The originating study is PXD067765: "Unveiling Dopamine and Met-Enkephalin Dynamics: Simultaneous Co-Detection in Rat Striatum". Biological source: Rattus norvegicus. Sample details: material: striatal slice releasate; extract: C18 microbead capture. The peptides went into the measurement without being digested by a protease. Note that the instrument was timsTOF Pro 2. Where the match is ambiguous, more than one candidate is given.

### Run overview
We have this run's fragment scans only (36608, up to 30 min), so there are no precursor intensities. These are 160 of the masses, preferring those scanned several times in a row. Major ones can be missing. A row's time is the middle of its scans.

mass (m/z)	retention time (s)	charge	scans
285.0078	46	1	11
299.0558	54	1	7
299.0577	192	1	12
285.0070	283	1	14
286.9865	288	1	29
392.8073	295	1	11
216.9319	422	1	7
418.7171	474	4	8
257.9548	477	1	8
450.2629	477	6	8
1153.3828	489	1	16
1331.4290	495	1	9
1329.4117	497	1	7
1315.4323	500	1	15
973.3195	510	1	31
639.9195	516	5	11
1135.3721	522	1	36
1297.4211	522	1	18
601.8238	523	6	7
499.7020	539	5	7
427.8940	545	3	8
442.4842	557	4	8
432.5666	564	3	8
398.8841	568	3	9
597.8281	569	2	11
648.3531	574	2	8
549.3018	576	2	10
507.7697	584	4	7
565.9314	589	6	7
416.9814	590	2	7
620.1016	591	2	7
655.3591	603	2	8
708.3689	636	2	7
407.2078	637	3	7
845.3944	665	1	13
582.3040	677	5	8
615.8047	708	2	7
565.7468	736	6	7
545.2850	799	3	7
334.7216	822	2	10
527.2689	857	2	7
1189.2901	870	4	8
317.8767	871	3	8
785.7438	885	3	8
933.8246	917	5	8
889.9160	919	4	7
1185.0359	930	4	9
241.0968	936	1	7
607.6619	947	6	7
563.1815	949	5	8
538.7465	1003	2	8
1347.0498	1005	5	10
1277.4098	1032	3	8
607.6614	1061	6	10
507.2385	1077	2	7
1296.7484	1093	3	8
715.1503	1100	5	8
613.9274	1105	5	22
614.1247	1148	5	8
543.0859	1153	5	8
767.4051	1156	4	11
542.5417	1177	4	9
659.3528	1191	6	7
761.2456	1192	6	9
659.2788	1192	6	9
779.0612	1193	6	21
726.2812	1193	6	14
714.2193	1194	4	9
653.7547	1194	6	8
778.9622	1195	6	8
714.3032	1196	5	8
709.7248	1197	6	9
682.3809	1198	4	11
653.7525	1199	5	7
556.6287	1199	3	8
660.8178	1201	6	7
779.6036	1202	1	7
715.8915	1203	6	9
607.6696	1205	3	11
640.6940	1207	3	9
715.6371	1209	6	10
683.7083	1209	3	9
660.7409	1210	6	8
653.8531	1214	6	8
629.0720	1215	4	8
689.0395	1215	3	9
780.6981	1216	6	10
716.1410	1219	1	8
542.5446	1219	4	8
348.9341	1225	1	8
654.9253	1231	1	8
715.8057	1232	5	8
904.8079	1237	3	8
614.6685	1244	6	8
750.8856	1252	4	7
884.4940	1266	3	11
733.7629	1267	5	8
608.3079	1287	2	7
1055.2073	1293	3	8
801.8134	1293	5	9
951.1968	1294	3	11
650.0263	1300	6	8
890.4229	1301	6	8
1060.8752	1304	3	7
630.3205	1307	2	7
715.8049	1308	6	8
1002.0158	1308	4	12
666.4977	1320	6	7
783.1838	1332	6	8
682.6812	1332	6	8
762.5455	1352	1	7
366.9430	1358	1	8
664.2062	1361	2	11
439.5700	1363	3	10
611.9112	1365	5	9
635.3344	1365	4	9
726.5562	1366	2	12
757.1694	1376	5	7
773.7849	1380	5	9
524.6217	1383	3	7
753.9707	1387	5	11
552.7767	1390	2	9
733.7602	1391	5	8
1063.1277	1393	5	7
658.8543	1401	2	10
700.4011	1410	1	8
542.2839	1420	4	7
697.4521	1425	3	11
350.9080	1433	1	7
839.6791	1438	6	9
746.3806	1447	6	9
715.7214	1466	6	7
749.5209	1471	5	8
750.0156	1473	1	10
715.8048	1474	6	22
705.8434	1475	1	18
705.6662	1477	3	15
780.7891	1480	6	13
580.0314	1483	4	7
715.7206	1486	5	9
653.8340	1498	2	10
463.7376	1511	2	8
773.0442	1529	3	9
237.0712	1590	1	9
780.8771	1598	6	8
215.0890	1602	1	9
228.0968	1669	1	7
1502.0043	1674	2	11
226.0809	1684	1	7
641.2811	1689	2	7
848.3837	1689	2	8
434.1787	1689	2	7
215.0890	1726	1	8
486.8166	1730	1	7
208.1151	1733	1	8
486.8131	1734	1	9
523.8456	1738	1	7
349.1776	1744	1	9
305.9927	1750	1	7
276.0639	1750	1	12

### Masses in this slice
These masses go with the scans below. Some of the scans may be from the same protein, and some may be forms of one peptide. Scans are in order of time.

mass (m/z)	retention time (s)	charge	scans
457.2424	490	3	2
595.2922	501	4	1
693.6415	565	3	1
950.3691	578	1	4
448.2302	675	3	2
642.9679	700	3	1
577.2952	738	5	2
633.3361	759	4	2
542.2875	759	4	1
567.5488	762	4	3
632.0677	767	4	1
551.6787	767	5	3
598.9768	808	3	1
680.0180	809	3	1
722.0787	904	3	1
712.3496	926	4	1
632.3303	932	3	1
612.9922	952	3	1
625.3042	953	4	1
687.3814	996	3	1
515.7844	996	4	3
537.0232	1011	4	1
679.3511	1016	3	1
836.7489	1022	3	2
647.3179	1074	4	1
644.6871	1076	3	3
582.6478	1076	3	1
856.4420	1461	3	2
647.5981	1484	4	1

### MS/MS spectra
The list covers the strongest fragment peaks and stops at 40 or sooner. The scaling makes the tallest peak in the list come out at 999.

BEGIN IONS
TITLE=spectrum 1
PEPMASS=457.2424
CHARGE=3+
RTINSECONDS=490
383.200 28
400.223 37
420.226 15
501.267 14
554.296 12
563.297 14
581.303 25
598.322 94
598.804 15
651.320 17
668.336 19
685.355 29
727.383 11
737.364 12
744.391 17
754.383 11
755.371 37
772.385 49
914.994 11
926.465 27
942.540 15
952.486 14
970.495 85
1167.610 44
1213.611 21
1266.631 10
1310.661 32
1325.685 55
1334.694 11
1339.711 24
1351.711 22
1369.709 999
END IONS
Peptide: RRSPTSSPTPQR
Reliability: confident
Peak annotations: 383.200 = b3-NH3, 400.223 = y3, 501.267 = y4, 581.303 = b5-NH3, 598.322 = b5, 598.804 = y11-NH3++, 668.336 = b6-NH3, 685.355 = b6, 744.391 = a7, 754.383 = b7-H2O, 755.371 = b7-NH3, 772.385 = b7, 952.486 = b9-H2O, 970.495 = b9, 1213.611 = y11, 1369.709 = p

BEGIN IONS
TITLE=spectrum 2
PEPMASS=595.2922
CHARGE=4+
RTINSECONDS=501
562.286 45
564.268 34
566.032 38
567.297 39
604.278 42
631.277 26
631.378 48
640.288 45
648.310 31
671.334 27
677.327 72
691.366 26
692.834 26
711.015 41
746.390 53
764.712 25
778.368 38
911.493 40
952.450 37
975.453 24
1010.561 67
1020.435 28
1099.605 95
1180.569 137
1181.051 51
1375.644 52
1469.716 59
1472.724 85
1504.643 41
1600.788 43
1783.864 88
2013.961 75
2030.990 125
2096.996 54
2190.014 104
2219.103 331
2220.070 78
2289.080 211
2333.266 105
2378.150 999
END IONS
Peptide: SATSKESSKDEEPQKDKADKVA
Reliability: confident
Peak annotations: 604.278 = b6, 631.277 = b12-H2O++, 631.378 = y6, 640.288 = b12++, 746.390 = y7, 778.368 = b8, 952.450 = y17++, 1099.605 = y10, 1472.724 = y13, 1504.643 = b14, 1600.788 = y14, 2013.961 = y18-H2O, 2190.014 = b20, 2220.070 = y20, 2289.080 = b21, 2378.150 = p

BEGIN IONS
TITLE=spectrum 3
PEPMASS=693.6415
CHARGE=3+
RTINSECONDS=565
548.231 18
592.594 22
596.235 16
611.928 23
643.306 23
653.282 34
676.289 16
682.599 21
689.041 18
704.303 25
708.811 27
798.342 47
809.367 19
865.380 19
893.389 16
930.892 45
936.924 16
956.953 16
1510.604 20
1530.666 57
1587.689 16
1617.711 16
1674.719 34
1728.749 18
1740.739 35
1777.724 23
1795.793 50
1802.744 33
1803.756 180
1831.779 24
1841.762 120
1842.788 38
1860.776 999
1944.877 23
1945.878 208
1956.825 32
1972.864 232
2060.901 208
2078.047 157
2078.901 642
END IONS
Peptide: AAAHPHSPEM[+15.9949]KDQGGSGEGLS
Reliability: probable
Peak annotations: 704.303 = y14++, 708.811 = b13++, 809.367 = b16++, 893.389 = b18-H2O++, 930.892 = b19++, 1530.666 = b15, 1617.711 = b16, 1674.719 = b17, 1728.749 = y17, 1803.756 = b18, 1842.788 = b19-H2O, 1860.776 = b19, 1956.825 = b20-NH3, 2078.901 = p

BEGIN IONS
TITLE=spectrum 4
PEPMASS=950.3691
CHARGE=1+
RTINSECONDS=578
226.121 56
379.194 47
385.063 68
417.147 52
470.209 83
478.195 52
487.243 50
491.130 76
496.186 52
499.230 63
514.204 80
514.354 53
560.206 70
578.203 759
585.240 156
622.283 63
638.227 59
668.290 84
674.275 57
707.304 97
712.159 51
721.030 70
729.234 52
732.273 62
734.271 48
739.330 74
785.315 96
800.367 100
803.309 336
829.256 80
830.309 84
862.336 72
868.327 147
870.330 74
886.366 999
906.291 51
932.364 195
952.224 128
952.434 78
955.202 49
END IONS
Peptide: [+42.0106]-SDKPDM[+15.9949]AE
Reliability: probable
Peak annotations: 417.147 = y4-CH4SO, 514.204 = y5-CH4SO, 578.203 = y5, 585.240 = b5, 732.273 = b6, 803.309 = b7, 886.366 = p-CH4SO

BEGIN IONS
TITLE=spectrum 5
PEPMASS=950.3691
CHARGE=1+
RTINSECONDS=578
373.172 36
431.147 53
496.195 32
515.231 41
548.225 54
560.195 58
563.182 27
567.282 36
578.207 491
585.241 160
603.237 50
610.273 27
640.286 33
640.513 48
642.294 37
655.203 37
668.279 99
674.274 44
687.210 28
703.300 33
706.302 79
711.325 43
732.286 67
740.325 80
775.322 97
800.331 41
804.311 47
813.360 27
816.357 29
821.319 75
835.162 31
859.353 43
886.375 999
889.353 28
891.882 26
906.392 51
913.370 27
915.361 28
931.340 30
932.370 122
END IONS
Same precursor as scan 4 and at about the same time. Shared peaks include that scan's b5, b6 and y5.
Peptide: [+42.0106]-SDKPDM[+15.9949]AE
Reliability: probable
Peak annotations: 373.172 = b3, 560.195 = y5-H2O, 578.207 = y5, 585.241 = b5, 642.294 = y6-CH4SO, 668.279 = b6-CH4SO, 706.302 = y6, 732.286 = b6, 804.311 = y7-NH3, 821.319 = y7, 886.375 = p-CH4SO, 932.370 = p-H2O

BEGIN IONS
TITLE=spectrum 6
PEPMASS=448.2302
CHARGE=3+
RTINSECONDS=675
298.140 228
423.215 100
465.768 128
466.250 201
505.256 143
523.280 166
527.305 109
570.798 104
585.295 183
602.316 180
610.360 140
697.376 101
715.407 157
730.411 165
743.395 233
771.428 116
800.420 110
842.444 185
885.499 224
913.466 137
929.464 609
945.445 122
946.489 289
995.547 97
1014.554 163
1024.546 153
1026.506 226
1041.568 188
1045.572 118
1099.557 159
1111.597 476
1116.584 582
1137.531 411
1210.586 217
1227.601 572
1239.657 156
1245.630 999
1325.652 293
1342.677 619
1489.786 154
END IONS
Peptide: PEAVSEKREIQG
Reliability: confident
Peak annotations: 298.140 = b3, 505.256 = b9-NH3++, 523.280 = y9++, 585.295 = y5-NH3, 602.316 = y5, 730.411 = y6, 842.444 = y7-NH3, 929.464 = y8-NH3, 946.489 = y8, 1026.506 = b9, 1045.572 = y9, 1099.557 = y10-NH3, 1116.584 = y10, 1227.601 = y11-H2O, 1245.630 = y11, 1342.677 = p

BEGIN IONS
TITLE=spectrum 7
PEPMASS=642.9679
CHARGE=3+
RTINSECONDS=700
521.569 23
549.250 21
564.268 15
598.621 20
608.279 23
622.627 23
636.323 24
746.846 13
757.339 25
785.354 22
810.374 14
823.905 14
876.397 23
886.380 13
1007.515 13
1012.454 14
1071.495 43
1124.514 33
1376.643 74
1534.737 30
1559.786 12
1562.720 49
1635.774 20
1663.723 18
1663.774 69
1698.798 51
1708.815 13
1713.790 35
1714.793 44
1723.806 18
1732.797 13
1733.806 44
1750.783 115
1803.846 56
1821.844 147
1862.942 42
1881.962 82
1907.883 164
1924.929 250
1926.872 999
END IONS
Peptide: [+42.0106]-ADERKDEGKAPHWTSAS
Reliability: confident
Peak annotations: 757.339 = b6, 785.354 = y7, 886.380 = b7, 1071.495 = b9, 1124.514 = b10-H2O, 1376.643 = b12, 1534.737 = a13, 1562.720 = b13, 1635.774 = a14, 1663.774 = b14, 1698.798 = y15, 1732.797 = b15-H2O, 1750.783 = b15, 1821.844 = b16, 1926.872 = p

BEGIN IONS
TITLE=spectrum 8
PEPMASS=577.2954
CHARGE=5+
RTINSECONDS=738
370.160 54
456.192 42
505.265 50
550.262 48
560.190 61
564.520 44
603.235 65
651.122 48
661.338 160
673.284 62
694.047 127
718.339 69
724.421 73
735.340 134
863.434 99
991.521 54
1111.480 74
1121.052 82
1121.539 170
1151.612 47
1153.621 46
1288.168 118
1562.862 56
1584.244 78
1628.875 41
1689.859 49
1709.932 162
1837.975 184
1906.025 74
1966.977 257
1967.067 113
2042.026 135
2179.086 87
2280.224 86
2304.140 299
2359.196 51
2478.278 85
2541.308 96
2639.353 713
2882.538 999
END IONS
Peptide: DKPDM[+15.9949]AEIEKFDKSKLKKTETQEK
Reliability: confident
Peak annotations: 456.192 = b4, 505.265 = y4, 560.190 = int. PDM[+15.9949]AE, 603.235 = b5, 673.284 = int. PDM[+15.9949]AEI, 694.047 = y17+++, 718.339 = b12++, 724.421 = y12++, 735.340 = y6, 863.434 = y7, 991.521 = y8, 1562.862 = y13, 1709.932 = y14, 1837.975 = y15, 1967.067 = y16, 2280.224 = y19, 2478.278 = y21-CH4SO, 2639.353 = y22

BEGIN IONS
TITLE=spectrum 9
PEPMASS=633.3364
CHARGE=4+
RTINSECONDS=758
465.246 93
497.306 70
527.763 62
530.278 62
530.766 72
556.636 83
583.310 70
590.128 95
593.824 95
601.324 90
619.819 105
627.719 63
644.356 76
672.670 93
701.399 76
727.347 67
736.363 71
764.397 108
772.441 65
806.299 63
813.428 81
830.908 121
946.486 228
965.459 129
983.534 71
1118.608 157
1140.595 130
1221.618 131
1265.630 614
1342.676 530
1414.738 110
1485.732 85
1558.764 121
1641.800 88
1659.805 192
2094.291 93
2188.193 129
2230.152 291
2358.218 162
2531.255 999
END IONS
Peptide: ATKTLEKVTSEPEAVSEKREIQG
Reliability: confident
Peak annotations: 497.306 = b5-H2O, 644.356 = b6, 672.670 = y18+++, 727.347 = y13-H2O++, 736.363 = y13++, 772.441 = b7, 946.486 = y8, 1221.618 = y22-NH3++, 1342.676 = y12, 1414.738 = b13, 1485.732 = b14, 1558.764 = y14, 1641.800 = y15-H2O, 1659.805 = y15, 2230.152 = y20, 2358.218 = y21

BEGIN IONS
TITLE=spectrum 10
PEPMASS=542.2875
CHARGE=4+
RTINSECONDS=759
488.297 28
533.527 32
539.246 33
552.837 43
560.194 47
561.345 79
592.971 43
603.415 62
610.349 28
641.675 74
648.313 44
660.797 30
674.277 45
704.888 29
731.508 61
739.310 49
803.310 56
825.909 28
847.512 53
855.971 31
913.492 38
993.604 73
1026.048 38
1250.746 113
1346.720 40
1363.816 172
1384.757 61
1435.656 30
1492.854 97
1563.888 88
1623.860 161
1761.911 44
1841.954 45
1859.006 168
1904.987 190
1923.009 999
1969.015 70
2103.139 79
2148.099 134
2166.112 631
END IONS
Compared with scan 8, this peptide measures about 716.32 Da lighter. Moved by the same mass: that scan's y14 to 993.604 (y8 here), y16 to 1250.746 (y10 here), y19 to 1563.888 (y13 here), y22 to 1923.009 (y16 here).
Peptide: DKPDM[+15.9949]AEIEKFDKSKLKK
Reliability: confident
Peak annotations: 488.297 = y8-H2O++, 539.246 = b5-CH4SO, 552.837 = y9-NH3++, 560.194 = int. PDM[+15.9949]AE, 561.345 = y9++, 603.415 = y5, 641.675 = y16+++, 660.797 = b11++, 674.277 = b6, 731.508 = y6, 739.310 = b7-CH4SO, 803.310 = b7, 825.909 = b14++, 855.971 = y14++, 913.492 = y15++, 993.604 = y8, 1026.048 = y17++, 1250.746 = y10, 1363.816 = y11, 1435.656 = b12, 1492.854 = y12, 1563.888 = y13, 1859.006 = y16-CH4SO, 1904.987 = y16-H2O, 1923.009 = y16, 2166.112 = p

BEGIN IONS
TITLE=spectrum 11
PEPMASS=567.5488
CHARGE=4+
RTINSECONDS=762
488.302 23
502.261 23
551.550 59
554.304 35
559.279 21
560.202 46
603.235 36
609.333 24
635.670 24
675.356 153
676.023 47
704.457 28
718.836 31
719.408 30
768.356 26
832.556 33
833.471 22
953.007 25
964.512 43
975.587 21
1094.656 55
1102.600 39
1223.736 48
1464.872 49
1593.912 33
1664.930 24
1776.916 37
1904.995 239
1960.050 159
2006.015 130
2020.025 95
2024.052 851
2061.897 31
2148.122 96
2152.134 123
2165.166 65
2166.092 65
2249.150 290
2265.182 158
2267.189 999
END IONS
Against scan 10, this peptide measures about 101.05 Da heavier. Moved by the same mass: that scan's y5 to 704.457 (y6 here), y6 to 832.556 (y7 here), y8 to 1094.656 (y9 here), y11 to 1464.872 (y12 here), y12 to 1593.912 (y13 here).
Peptide: DKPDM[+15.9949]AEIEKFDKSKLKKT
Reliability: confident
Peak annotations: 551.550 = p-CH4SO++++, 560.202 = int. PDM[+15.9949]AE, 603.235 = b5, 675.356 = y17+++, 704.457 = y6, 832.556 = y7, 1094.656 = y9, 1464.872 = y12, 1593.912 = y13, 1664.930 = y14, 1960.050 = y17-CH4SO, 2006.015 = y17-H2O, 2020.025 = b17, 2024.052 = y17, 2148.122 = b18, 2152.134 = y18, 2267.189 = p

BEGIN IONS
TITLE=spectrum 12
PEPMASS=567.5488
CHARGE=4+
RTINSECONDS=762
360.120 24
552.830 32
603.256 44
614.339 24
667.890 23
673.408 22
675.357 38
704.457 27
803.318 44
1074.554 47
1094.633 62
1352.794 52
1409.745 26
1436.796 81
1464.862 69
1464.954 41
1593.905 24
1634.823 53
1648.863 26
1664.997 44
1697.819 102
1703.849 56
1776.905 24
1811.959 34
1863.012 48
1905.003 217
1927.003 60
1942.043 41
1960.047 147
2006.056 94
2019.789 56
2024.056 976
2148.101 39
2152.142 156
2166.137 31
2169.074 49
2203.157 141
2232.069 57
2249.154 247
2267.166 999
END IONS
Same precursor as scan 11 and at about the same time. Recurring here: that scan's b18, y6, y9, y12, y13, y17, y17+++ and y18.
Peptide: DKPDM[+15.9949]AEIEKFDKSKLKKT
Reliability: confident
Peak annotations: 360.120 = int. PDM[+15.9949], 667.890 = y11-NH3++, 675.357 = y17+++, 704.457 = y6, 803.318 = b7, 1074.554 = b18++, 1094.633 = y9, 1464.862 = y12, 1593.905 = y13, 1811.959 = y15, 1863.012 = y16-CH4SO, 1927.003 = y16, 1960.047 = y17-CH4SO, 2006.056 = y17-H2O, 2024.056 = y17, 2148.101 = b18, 2152.142 = y18, 2267.166 = p

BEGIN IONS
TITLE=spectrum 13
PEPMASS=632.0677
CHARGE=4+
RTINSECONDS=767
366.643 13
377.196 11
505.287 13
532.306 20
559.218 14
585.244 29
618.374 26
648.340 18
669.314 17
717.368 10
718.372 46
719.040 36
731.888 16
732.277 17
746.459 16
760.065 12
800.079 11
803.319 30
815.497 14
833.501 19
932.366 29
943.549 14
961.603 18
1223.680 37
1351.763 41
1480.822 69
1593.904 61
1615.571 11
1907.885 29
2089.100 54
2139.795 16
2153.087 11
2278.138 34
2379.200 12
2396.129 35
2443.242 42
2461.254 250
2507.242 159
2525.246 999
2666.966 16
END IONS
Relative to scan 4, this peptide measures about 1574.88 Da heavier. Shared peaks include scan 4's b5, b6 and b7. Moved by the same mass: scan 4's y5 to 2153.087 (y18 here).
Peptide: [+42.0106]-SDKPDM[+15.9949]AEIEKFDKSKLKKTE
Reliability: confident
Peak annotations: 366.643 = b6++, 377.196 = y3, 505.287 = y4, 585.244 = b5, 618.374 = y5, 718.372 = y18+++, 732.277 = b6, 746.459 = y6, 803.319 = b7, 815.497 = y7-H2O, 833.501 = y7, 932.366 = b8, 961.603 = y8, 1223.680 = y10, 1351.763 = y11, 1480.822 = y12, 1593.904 = y13, 1907.885 = b16, 2089.100 = y18-CH4SO, 2153.087 = y18, 2379.200 = y20-NH3, 2525.246 = p

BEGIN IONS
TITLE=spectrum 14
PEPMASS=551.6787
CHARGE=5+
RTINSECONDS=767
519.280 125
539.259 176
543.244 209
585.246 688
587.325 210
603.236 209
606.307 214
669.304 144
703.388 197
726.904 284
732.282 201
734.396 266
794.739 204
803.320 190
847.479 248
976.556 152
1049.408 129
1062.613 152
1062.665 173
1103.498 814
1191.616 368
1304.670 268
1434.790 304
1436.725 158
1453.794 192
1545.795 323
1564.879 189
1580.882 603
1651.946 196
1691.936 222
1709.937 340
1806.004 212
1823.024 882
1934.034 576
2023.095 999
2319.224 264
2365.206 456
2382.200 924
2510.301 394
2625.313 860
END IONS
Relative to scan 13, the neutral mass is about 229.12 Da heavier. Shared peaks include that scan's b5, b6 and b7. Shifted by that mass: scan 13's y3 to 606.307 (y5 here), y4 to 734.396 (y6 here), y5 to 847.479 (y7 here), y7 to 1062.613 (y9 here), y11 to 1580.882 (y13 here).
Peptide: [+42.0106]-SDKPDM[+15.9949]AEIEKFDKSKLKKTETQ
Reliability: confident
Peak annotations: 585.246 = b5, 606.307 = y5, 726.904 = y12++, 732.282 = b6, 734.396 = y6, 794.739 = y20+++, 803.320 = b7, 847.479 = y7, 1062.613 = y9, 1191.616 = y20++, 1304.670 = b22++, 1434.790 = y12-H2O, 1580.882 = y13, 1691.936 = y14-H2O, 1709.937 = y14, 1806.004 = y15-NH3, 1823.024 = y15, 1934.034 = y16-H2O, 2023.095 = y17, 2365.206 = y20-NH3, 2382.200 = y20, 2510.301 = y21, 2625.313 = y22

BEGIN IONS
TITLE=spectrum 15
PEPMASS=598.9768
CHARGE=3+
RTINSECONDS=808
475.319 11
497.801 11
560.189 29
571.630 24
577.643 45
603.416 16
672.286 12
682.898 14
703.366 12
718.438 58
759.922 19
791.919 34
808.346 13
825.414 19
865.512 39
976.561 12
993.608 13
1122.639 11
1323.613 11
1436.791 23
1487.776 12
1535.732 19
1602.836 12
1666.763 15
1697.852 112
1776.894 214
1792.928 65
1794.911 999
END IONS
Peptide: PDM[+15.9949]AEIEKFDKSKLK
Reliability: confident
Peak annotations: 475.319 = y4, 560.189 = b5, 577.643 = p-CH4SO+++, 603.416 = y5, 682.898 = y11++, 718.438 = y6, 759.922 = y13-CH4SO++, 791.919 = y13++, 865.512 = y7, 976.561 = y8-NH3, 993.608 = y8, 1122.639 = y9, 1535.732 = b13, 1697.852 = y14, 1794.911 = p

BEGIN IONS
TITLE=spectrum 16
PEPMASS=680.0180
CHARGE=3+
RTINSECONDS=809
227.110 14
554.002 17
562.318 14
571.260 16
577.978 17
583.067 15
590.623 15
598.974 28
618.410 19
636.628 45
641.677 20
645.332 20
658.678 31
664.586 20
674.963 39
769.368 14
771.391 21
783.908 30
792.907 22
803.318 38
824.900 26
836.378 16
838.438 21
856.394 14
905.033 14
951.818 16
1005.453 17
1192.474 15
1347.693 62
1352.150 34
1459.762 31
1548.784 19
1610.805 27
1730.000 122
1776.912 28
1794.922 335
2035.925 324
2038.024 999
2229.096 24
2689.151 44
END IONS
Relative to scan 10, this peptide measures about 128.09 Da lighter. Shared peaks include that scan's b7. Shifted by that mass, divided by the ion's charge: that scan's y16 to 1794.922 (y15 here), y16+++ to 598.974 (y15+++ here).
Peptide: DKPDM[+15.9949]AEIEKFDKSKLK
Reliability: possible
Peak annotations: 227.110 = b2-NH3, 598.974 = y15+++, 641.677 = y16+++, 803.318 = b7, 1776.912 = y15-H2O, 1794.922 = y15

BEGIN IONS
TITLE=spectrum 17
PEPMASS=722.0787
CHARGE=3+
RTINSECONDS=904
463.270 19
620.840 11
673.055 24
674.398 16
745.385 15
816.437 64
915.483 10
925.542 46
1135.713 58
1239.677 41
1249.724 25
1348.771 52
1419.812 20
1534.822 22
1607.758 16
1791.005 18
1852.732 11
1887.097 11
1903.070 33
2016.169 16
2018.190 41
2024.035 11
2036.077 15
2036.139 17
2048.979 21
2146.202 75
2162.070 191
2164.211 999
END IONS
Peptide: KKESKGPVAPLNVADQKLLE
Reliability: probable
Peak annotations: 463.270 = b9++, 745.385 = y6, 816.437 = y7, 915.483 = y8, 925.542 = b9, 1135.713 = b11, 1239.677 = y11, 1249.724 = b12, 1348.771 = b13, 1419.812 = b14, 1534.822 = b15, 1791.005 = b17, 1887.097 = b18-NH3, 2018.190 = y19-H2O, 2036.139 = y19, 2164.211 = p

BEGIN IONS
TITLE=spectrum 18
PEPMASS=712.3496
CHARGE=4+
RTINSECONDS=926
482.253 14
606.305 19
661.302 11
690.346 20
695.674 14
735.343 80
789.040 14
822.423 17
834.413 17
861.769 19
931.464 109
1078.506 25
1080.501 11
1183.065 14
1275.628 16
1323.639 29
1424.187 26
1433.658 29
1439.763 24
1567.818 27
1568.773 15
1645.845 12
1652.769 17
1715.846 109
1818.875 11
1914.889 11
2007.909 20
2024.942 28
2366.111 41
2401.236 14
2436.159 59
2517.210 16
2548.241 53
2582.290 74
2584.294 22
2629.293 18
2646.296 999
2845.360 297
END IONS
Peptide: AEPLAPKDQKDWFIEM[+15.9949]PVESKKDE
Reliability: probable
Peak annotations: 482.253 = b5, 606.305 = y5, 690.346 = b12++, 735.343 = y6, 789.040 = y19+++, 822.423 = b8, 834.413 = y7, 931.464 = y8, 1078.506 = y9, 1183.065 = y19++, 1323.639 = y22++, 2007.909 = y16-NH3, 2024.942 = y16, 2436.159 = y20, 2582.290 = y22-CH4SO, 2584.294 = b22, 2629.293 = y22-NH3, 2646.296 = y22

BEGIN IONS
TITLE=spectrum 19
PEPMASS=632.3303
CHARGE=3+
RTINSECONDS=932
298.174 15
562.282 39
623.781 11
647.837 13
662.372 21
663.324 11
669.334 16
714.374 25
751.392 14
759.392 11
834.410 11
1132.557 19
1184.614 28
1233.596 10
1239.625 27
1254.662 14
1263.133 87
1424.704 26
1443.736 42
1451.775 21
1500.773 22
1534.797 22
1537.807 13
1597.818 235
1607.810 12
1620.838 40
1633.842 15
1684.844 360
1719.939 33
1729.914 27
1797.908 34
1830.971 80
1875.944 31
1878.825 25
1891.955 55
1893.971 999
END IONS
Peptide: PISPGPLTPM[+15.9949]REKDVLE
Reliability: probable
Peak annotations: 298.174 = b3, 562.282 = y15+++, 662.372 = b7, 714.374 = y6-H2O, 759.392 = b14-H2O++, 834.410 = y15-NH3++, 1132.557 = y9, 1233.596 = y10, 1443.736 = y12, 1500.773 = y13, 1597.818 = y14, 1620.838 = y15-CH4SO, 1684.844 = y15, 1729.914 = b16-H2O, 1797.908 = y16

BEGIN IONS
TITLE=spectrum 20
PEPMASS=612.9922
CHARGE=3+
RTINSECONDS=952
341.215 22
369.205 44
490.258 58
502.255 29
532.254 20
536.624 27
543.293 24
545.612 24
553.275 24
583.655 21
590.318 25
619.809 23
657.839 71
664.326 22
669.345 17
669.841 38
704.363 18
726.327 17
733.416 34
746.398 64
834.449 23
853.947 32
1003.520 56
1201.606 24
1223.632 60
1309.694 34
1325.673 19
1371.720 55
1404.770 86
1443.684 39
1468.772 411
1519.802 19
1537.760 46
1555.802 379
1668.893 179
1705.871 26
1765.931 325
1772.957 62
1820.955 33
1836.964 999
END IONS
Peptide: APISPGPLTPM[+15.9949]REKDVL
Reliability: confident
Peak annotations: 341.215 = a4, 369.205 = b4, 502.255 = y8++, 657.839 = y11++, 733.416 = b8, 746.398 = b14++, 834.449 = b9, 1003.520 = y8, 1371.720 = y12, 1404.770 = y13-CH4SO, 1468.772 = y13, 1537.760 = y14-H2O, 1555.802 = y14, 1668.893 = y15, 1705.871 = b16, 1765.931 = y16, 1836.964 = p

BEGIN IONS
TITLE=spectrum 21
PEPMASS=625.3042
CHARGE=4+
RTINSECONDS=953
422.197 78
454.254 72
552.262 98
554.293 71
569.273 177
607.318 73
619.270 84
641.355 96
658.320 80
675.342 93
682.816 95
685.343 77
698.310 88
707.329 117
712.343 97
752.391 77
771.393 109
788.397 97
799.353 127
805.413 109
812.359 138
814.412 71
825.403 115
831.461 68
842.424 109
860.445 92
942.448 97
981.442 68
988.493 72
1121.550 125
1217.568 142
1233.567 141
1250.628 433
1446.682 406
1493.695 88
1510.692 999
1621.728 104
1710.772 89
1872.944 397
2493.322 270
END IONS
Peptide: QKLPSSFAEPLDKEETEFKM[+15.9949]Q
Reliability: probable
Peak annotations: 422.197 = y3, 454.254 = int. PLDK, 552.262 = y4-NH3, 569.273 = y4, 619.270 = int. PSSFAE, 641.355 = b6, 698.310 = y5, 707.329 = y11++, 712.343 = int. PLDKEE, 771.393 = b7-NH3, 788.397 = b7, 799.353 = y6, 842.424 = b8-NH3, 988.493 = b9, 1121.550 = y19++, 1446.682 = y12-CH4SO, 1493.695 = y12-NH3, 1510.692 = y12, 1621.728 = y13-H2O, 1710.772 = y14

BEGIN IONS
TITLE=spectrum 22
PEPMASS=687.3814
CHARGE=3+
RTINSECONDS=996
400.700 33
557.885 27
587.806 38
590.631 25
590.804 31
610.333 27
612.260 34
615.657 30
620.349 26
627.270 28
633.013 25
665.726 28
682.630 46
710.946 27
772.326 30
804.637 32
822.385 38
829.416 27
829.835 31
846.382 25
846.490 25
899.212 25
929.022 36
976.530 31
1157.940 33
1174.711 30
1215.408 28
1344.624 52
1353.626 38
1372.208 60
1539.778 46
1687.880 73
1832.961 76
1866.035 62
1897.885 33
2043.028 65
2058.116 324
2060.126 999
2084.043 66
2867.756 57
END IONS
Peptide: KVSIEETVAKEEESLKLK
Reliability: possible
Peak annotations: 846.490 = y7, 1174.711 = y10, 1832.961 = y16, 2060.126 = p

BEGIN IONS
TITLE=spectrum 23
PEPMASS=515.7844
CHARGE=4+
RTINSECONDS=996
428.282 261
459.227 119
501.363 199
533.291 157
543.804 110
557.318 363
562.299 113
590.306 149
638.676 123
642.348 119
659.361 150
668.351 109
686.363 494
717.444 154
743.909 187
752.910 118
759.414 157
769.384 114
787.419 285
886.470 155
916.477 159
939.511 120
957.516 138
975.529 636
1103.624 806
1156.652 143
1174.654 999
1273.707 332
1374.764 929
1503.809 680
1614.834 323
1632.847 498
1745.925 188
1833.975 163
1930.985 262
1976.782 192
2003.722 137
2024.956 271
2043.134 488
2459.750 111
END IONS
Peptide: KVSIEETVAKEEESLKLK
Reliability: confident
Peak annotations: 428.282 = b4, 501.363 = y4, 543.804 = y9-NH3++, 557.318 = b5, 638.676 = b17+++, 668.351 = b6-H2O, 686.363 = b6, 717.444 = y6, 743.909 = y13-NH3++, 759.414 = a7, 769.384 = b7-H2O, 787.419 = b7, 886.470 = b8, 939.511 = b9-H2O, 957.516 = b9, 975.529 = y8, 1103.624 = y9, 1156.652 = y10-H2O, 1174.654 = y10, 1273.707 = y11, 1374.764 = y12, 1503.809 = y13, 1614.834 = y14-H2O, 1632.847 = y14, 1745.925 = y15

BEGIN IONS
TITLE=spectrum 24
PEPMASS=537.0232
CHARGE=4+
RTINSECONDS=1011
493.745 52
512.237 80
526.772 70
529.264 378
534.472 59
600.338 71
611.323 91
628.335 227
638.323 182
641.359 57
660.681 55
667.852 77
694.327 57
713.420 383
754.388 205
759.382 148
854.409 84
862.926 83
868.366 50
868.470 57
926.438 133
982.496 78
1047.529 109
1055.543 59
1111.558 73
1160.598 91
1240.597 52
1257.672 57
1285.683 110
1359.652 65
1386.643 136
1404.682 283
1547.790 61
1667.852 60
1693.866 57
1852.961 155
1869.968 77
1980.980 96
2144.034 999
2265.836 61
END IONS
Peptide: REKDVLEDIPRWEGKQF
Reliability: probable
Peak annotations: 512.237 = b4-NH3, 529.264 = b4, 600.338 = a5, 628.335 = b5, 638.323 = y10++, 660.681 = b16+++, 667.852 = b11-NH3++, 694.327 = y11-NH3++, 754.388 = int. PRWEGK, 759.382 = y12++, 1047.529 = y8, 1160.598 = y9, 1386.643 = y11-H2O, 1404.682 = y11

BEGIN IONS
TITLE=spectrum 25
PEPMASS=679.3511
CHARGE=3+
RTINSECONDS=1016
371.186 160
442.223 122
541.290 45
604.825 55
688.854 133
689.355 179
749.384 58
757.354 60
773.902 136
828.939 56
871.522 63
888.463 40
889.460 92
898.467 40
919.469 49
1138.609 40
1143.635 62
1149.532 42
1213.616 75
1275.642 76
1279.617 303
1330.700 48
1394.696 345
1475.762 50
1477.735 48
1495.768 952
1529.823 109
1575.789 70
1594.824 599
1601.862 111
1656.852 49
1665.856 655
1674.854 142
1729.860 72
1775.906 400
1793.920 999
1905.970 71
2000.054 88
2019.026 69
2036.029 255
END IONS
Peptide: LEQAVTDAAM[+15.9949]ATKTLEKVT
Reliability: probable
Peak annotations: 371.186 = b3, 442.223 = b4, 541.290 = b5, 604.825 = y11++, 688.854 = y13-H2O++, 689.355 = y13-NH3++, 757.354 = b7, 888.463 = y17-H2O++, 1330.700 = y13-CH4SO, 1394.696 = y13, 1477.735 = y14-H2O, 1495.768 = y14, 1594.824 = y15, 1601.862 = y16-CH4SO, 1665.856 = y16, 1775.906 = y17-H2O, 1793.920 = y17, 1905.970 = y18-NH3, 2036.029 = p

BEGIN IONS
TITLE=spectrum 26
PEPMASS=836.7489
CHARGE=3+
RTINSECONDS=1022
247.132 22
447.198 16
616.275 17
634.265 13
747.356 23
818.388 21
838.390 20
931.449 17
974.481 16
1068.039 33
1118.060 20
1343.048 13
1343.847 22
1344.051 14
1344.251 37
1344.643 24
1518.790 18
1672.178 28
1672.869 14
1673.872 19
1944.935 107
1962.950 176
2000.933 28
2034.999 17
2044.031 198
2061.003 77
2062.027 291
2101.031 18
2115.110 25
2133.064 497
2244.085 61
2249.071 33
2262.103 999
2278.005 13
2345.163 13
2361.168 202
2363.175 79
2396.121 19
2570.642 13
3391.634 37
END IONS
Peptide: LFEEDIADKSKLEGAGSATVAEVE
Reliability: probable
Peak annotations: 247.132 = y2, 447.198 = y4, 634.265 = b5, 747.356 = b6, 818.388 = b7, 931.449 = b18++, 1518.790 = b13, 1672.869 = y17-H2O, 1673.872 = y17-H2O iso1, 1944.935 = b19-H2O, 1962.950 = b19, 2044.031 = b20-H2O, 2062.027 = b20, 2101.031 = y21-H2O, 2133.064 = b21, 2244.085 = b22-H2O, 2262.103 = b22, 2361.168 = b23

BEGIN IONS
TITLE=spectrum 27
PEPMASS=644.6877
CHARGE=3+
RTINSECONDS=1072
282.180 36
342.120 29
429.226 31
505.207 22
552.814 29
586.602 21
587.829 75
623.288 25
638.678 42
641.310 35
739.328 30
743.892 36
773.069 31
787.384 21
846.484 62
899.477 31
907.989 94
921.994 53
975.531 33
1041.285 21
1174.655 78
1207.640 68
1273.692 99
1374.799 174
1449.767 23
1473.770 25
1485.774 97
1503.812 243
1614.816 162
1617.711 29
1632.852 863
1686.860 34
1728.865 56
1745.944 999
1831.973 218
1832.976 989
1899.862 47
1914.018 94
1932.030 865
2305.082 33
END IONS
Relative to scan 23, this peptide measures about 128.07 Da lighter. Recurring here: scan 23's y8, y10, y11, y13, y14 and y15.
Peptide: VSIEETVAKEEESLKLK
Reliability: confident
Peak annotations: 282.180 = b3-H2O, 429.226 = b4, 587.829 = y10++, 638.678 = p-H2O+++, 641.310 = b6-H2O, 743.892 = y13-NH3++, 846.484 = y7, 907.989 = y16-H2O++, 975.531 = y8, 1174.655 = y10, 1273.692 = y11, 1374.799 = y12, 1485.774 = y13-H2O, 1503.812 = y13, 1614.816 = y14-H2O, 1632.852 = y14, 1728.865 = y15-NH3, 1745.944 = y15, 1832.976 = y16, 1932.030 = p

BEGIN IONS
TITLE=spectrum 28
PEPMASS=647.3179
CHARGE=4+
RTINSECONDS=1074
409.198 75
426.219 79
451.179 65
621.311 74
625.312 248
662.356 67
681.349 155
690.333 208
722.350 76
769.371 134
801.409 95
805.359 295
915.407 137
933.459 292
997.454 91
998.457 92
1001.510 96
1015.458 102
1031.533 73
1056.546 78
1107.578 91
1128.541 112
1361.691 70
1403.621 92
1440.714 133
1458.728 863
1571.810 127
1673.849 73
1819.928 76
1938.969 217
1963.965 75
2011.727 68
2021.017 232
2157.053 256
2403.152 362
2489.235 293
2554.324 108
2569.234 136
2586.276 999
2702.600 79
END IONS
Peptide: PSPFHGGSFTLPLDTVKDERVTEG
Reliability: probable
Peak annotations: 681.349 = y12++, 690.333 = y6, 801.409 = y22+++, 805.359 = y7, 933.459 = y8, 997.454 = b10-H2O, 998.457 = b10-H2O iso1, 1015.458 = b10, 1128.541 = b11, 1361.691 = y12, 1440.714 = y13-H2O, 1458.728 = y13, 1571.810 = y14, 1819.928 = y16, 1963.965 = y18, 2021.017 = y19, 2489.235 = y23, 2586.276 = p

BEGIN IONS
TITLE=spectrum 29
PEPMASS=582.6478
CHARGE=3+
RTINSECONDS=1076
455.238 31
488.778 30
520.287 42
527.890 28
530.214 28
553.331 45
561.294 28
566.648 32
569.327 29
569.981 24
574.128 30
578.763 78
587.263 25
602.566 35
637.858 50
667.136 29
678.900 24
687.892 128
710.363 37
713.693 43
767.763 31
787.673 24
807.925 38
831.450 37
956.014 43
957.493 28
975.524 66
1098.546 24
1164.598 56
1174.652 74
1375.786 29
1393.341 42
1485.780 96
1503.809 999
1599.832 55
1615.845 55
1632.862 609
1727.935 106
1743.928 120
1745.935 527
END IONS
Relative to scan 27, this peptide measures about 186.12 Da lighter. The peaks in common include scan 27's y8, y10, y13 and y14.
Peptide: IEETVAKEEESLKLK
Reliability: probable
Peak annotations: 687.892 = y12++, 807.925 = y14-H2O++, 975.524 = y8, 1174.652 = y10, 1503.809 = y13, 1599.832 = b14, 1615.845 = y14-NH3, 1632.862 = y14, 1745.935 = p

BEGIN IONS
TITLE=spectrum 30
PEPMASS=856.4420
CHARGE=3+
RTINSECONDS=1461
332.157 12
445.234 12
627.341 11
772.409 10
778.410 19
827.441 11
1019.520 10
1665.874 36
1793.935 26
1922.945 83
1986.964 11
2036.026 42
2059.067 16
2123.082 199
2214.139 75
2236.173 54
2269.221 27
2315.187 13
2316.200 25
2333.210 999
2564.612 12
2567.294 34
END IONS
Peptide: SFPISLEQAVTDAAM[+15.9949]ATKTLEKVT
Reliability: probable
Peak annotations: 332.157 = b3, 445.234 = b4, 627.341 = b6-H2O, 778.410 = y22+++, 827.441 = y23+++, 1665.874 = y16, 1793.935 = y17, 1922.945 = y18, 2036.026 = y19, 2059.067 = y20-CH4SO, 2123.082 = y20, 2236.173 = y21, 2269.221 = y22-CH4SO, 2315.187 = y22-H2O, 2316.200 = y22-NH3, 2333.210 = y22, 2567.294 = p

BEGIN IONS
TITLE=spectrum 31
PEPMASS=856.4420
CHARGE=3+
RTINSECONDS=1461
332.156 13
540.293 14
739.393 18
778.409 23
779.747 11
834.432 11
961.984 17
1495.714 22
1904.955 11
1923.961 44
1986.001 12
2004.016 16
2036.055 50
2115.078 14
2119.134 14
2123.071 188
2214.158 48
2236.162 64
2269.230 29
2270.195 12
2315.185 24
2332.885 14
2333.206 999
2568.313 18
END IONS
The same precursor as scan 30 and at about the same time. Shared peaks include that scan's b3, y19, y20, y21, y22 and y22+++.
Peptide: SFPISLEQAVTDAAM[+15.9949]ATKTLEKVT
Reliability: probable
Peak annotations: 332.156 = b3, 540.293 = int. PISLE, 778.409 = y22+++, 961.984 = y18++, 1904.955 = y18-H2O, 2036.055 = y19, 2123.071 = y20, 2236.162 = y21, 2269.230 = y22-CH4SO, 2315.185 = y22-H2O, 2333.206 = y22

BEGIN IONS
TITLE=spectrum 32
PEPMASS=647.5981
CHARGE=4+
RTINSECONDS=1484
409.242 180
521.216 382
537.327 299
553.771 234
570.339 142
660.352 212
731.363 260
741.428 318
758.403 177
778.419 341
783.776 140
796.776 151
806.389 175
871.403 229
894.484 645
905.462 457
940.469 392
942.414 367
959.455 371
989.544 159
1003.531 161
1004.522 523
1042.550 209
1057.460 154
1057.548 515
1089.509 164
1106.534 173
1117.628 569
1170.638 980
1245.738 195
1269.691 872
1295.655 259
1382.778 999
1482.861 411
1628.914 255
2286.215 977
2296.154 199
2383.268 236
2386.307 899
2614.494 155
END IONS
Peptide: SNVLRGM[+15.9949]GGAFVLVLYDEIKKYV
Reliability: confident
Peak annotations: 409.242 = y3, 521.216 = int. LYDE, 537.327 = y4, 553.771 = b11++, 570.339 = b5, 741.428 = y12++, 871.403 = b9-NH3, 894.484 = y7, 959.455 = b10, 1057.548 = y8, 1089.509 = b11-NH3, 1106.534 = b11, 1170.638 = y9, 1269.691 = y10, 1382.778 = y11, 1628.914 = y13, 2386.307 = y21

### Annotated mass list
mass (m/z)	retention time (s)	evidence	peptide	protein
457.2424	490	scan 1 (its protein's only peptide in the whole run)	RRSPTSSPTPQR	Dnm1 (rests on one peptide)
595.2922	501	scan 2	SATSKESSKDEEPQKDKADKVA	Map2
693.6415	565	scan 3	AAAHPHSPEM[+15.9949]KDQGGSGEGLS	Map2
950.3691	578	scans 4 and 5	[+42.0106]-SDKPDM[+15.9949]AE	Tmsb4x
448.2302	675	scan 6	PEAVSEKREIQG	Map2
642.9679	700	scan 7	[+42.0106]-ADERKDEGKAPHWTSAS	Map2
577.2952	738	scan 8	DKPDM[+15.9949]AEIEKFDKSKLKKTETQEK	Tmsb4x
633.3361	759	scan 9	ATKTLEKVTSEPEAVSEKREIQG	Map2
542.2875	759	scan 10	DKPDM[+15.9949]AEIEKFDKSKLKK	Tmsb4x
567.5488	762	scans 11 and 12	DKPDM[+15.9949]AEIEKFDKSKLKKT	Tmsb4x
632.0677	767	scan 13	[+42.0106]-SDKPDM[+15.9949]AEIEKFDKSKLKKTE	Tmsb4x
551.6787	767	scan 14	[+42.0106]-SDKPDM[+15.9949]AEIEKFDKSKLKKTETQ	Tmsb4x
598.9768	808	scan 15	PDM[+15.9949]AEIEKFDKSKLK	Tmsb4x
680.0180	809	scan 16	DKPDM[+15.9949]AEIEKFDKSKLK (uncertain)	Tmsb4x, if the peptide is right
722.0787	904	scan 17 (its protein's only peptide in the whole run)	KKESKGPVAPLNVADQKLLE	Slc12a2 (rests on one peptide)
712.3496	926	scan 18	AEPLAPKDQKDWFIEM[+15.9949]PVESKKDE	Map2
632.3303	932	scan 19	PISPGPLTPM[+15.9949]REKDVLE	Map2
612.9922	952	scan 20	APISPGPLTPM[+15.9949]REKDVL	Map2
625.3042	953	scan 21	QKLPSSFAEPLDKEETEFKM[+15.9949]Q	Map2
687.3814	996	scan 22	KVSIEETVAKEEESLKLK (uncertain)	Map2, if the peptide is right
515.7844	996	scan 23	KVSIEETVAKEEESLKLK	Map2
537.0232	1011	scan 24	REKDVLEDIPRWEGKQF	Map2
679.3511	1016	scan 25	LEQAVTDAAM[+15.9949]ATKTLEKVT	Map2
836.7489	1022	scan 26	LFEEDIADKSKLEGAGSATVAEVE	Map2
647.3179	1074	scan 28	PSPFHGGSFTLPLDTVKDERVTEG	Map2
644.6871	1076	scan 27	VSIEETVAKEEESLKLK	Map2
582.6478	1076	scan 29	IEETVAKEEESLKLK	Map2
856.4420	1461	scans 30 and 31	SFPISLEQAVTDAAM[+15.9949]ATKTLEKVT	Map2
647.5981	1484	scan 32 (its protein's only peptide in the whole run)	SNVLRGM[+15.9949]GGAFVLVLYDEIKKYV	Slc25a4 (rests on one peptide)

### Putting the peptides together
- Scans 2, 3, 6, 7, 9, 18, 19, 20, 21, 23, 24, 25, 26, 27, 28, 29, 30 and 31: 17 peptides of Microtubule-associated protein 2 (Map2, P15146). These scans cover residues 2-18, 22-42, 165-185, 254-277, 282-309, 314-337, 360-381, 447-464 and 498-559 of its 1861 residues. Scan 22 may belong here too.
- Scans 4, 5, 8, 10, 11, 12, 13, 14 and 15: 7 peptides of Thymosin beta-4 (Tmsb4x, P62329). These scans cover residues 2-26 of its 44 residues. Scan 16 may belong here too.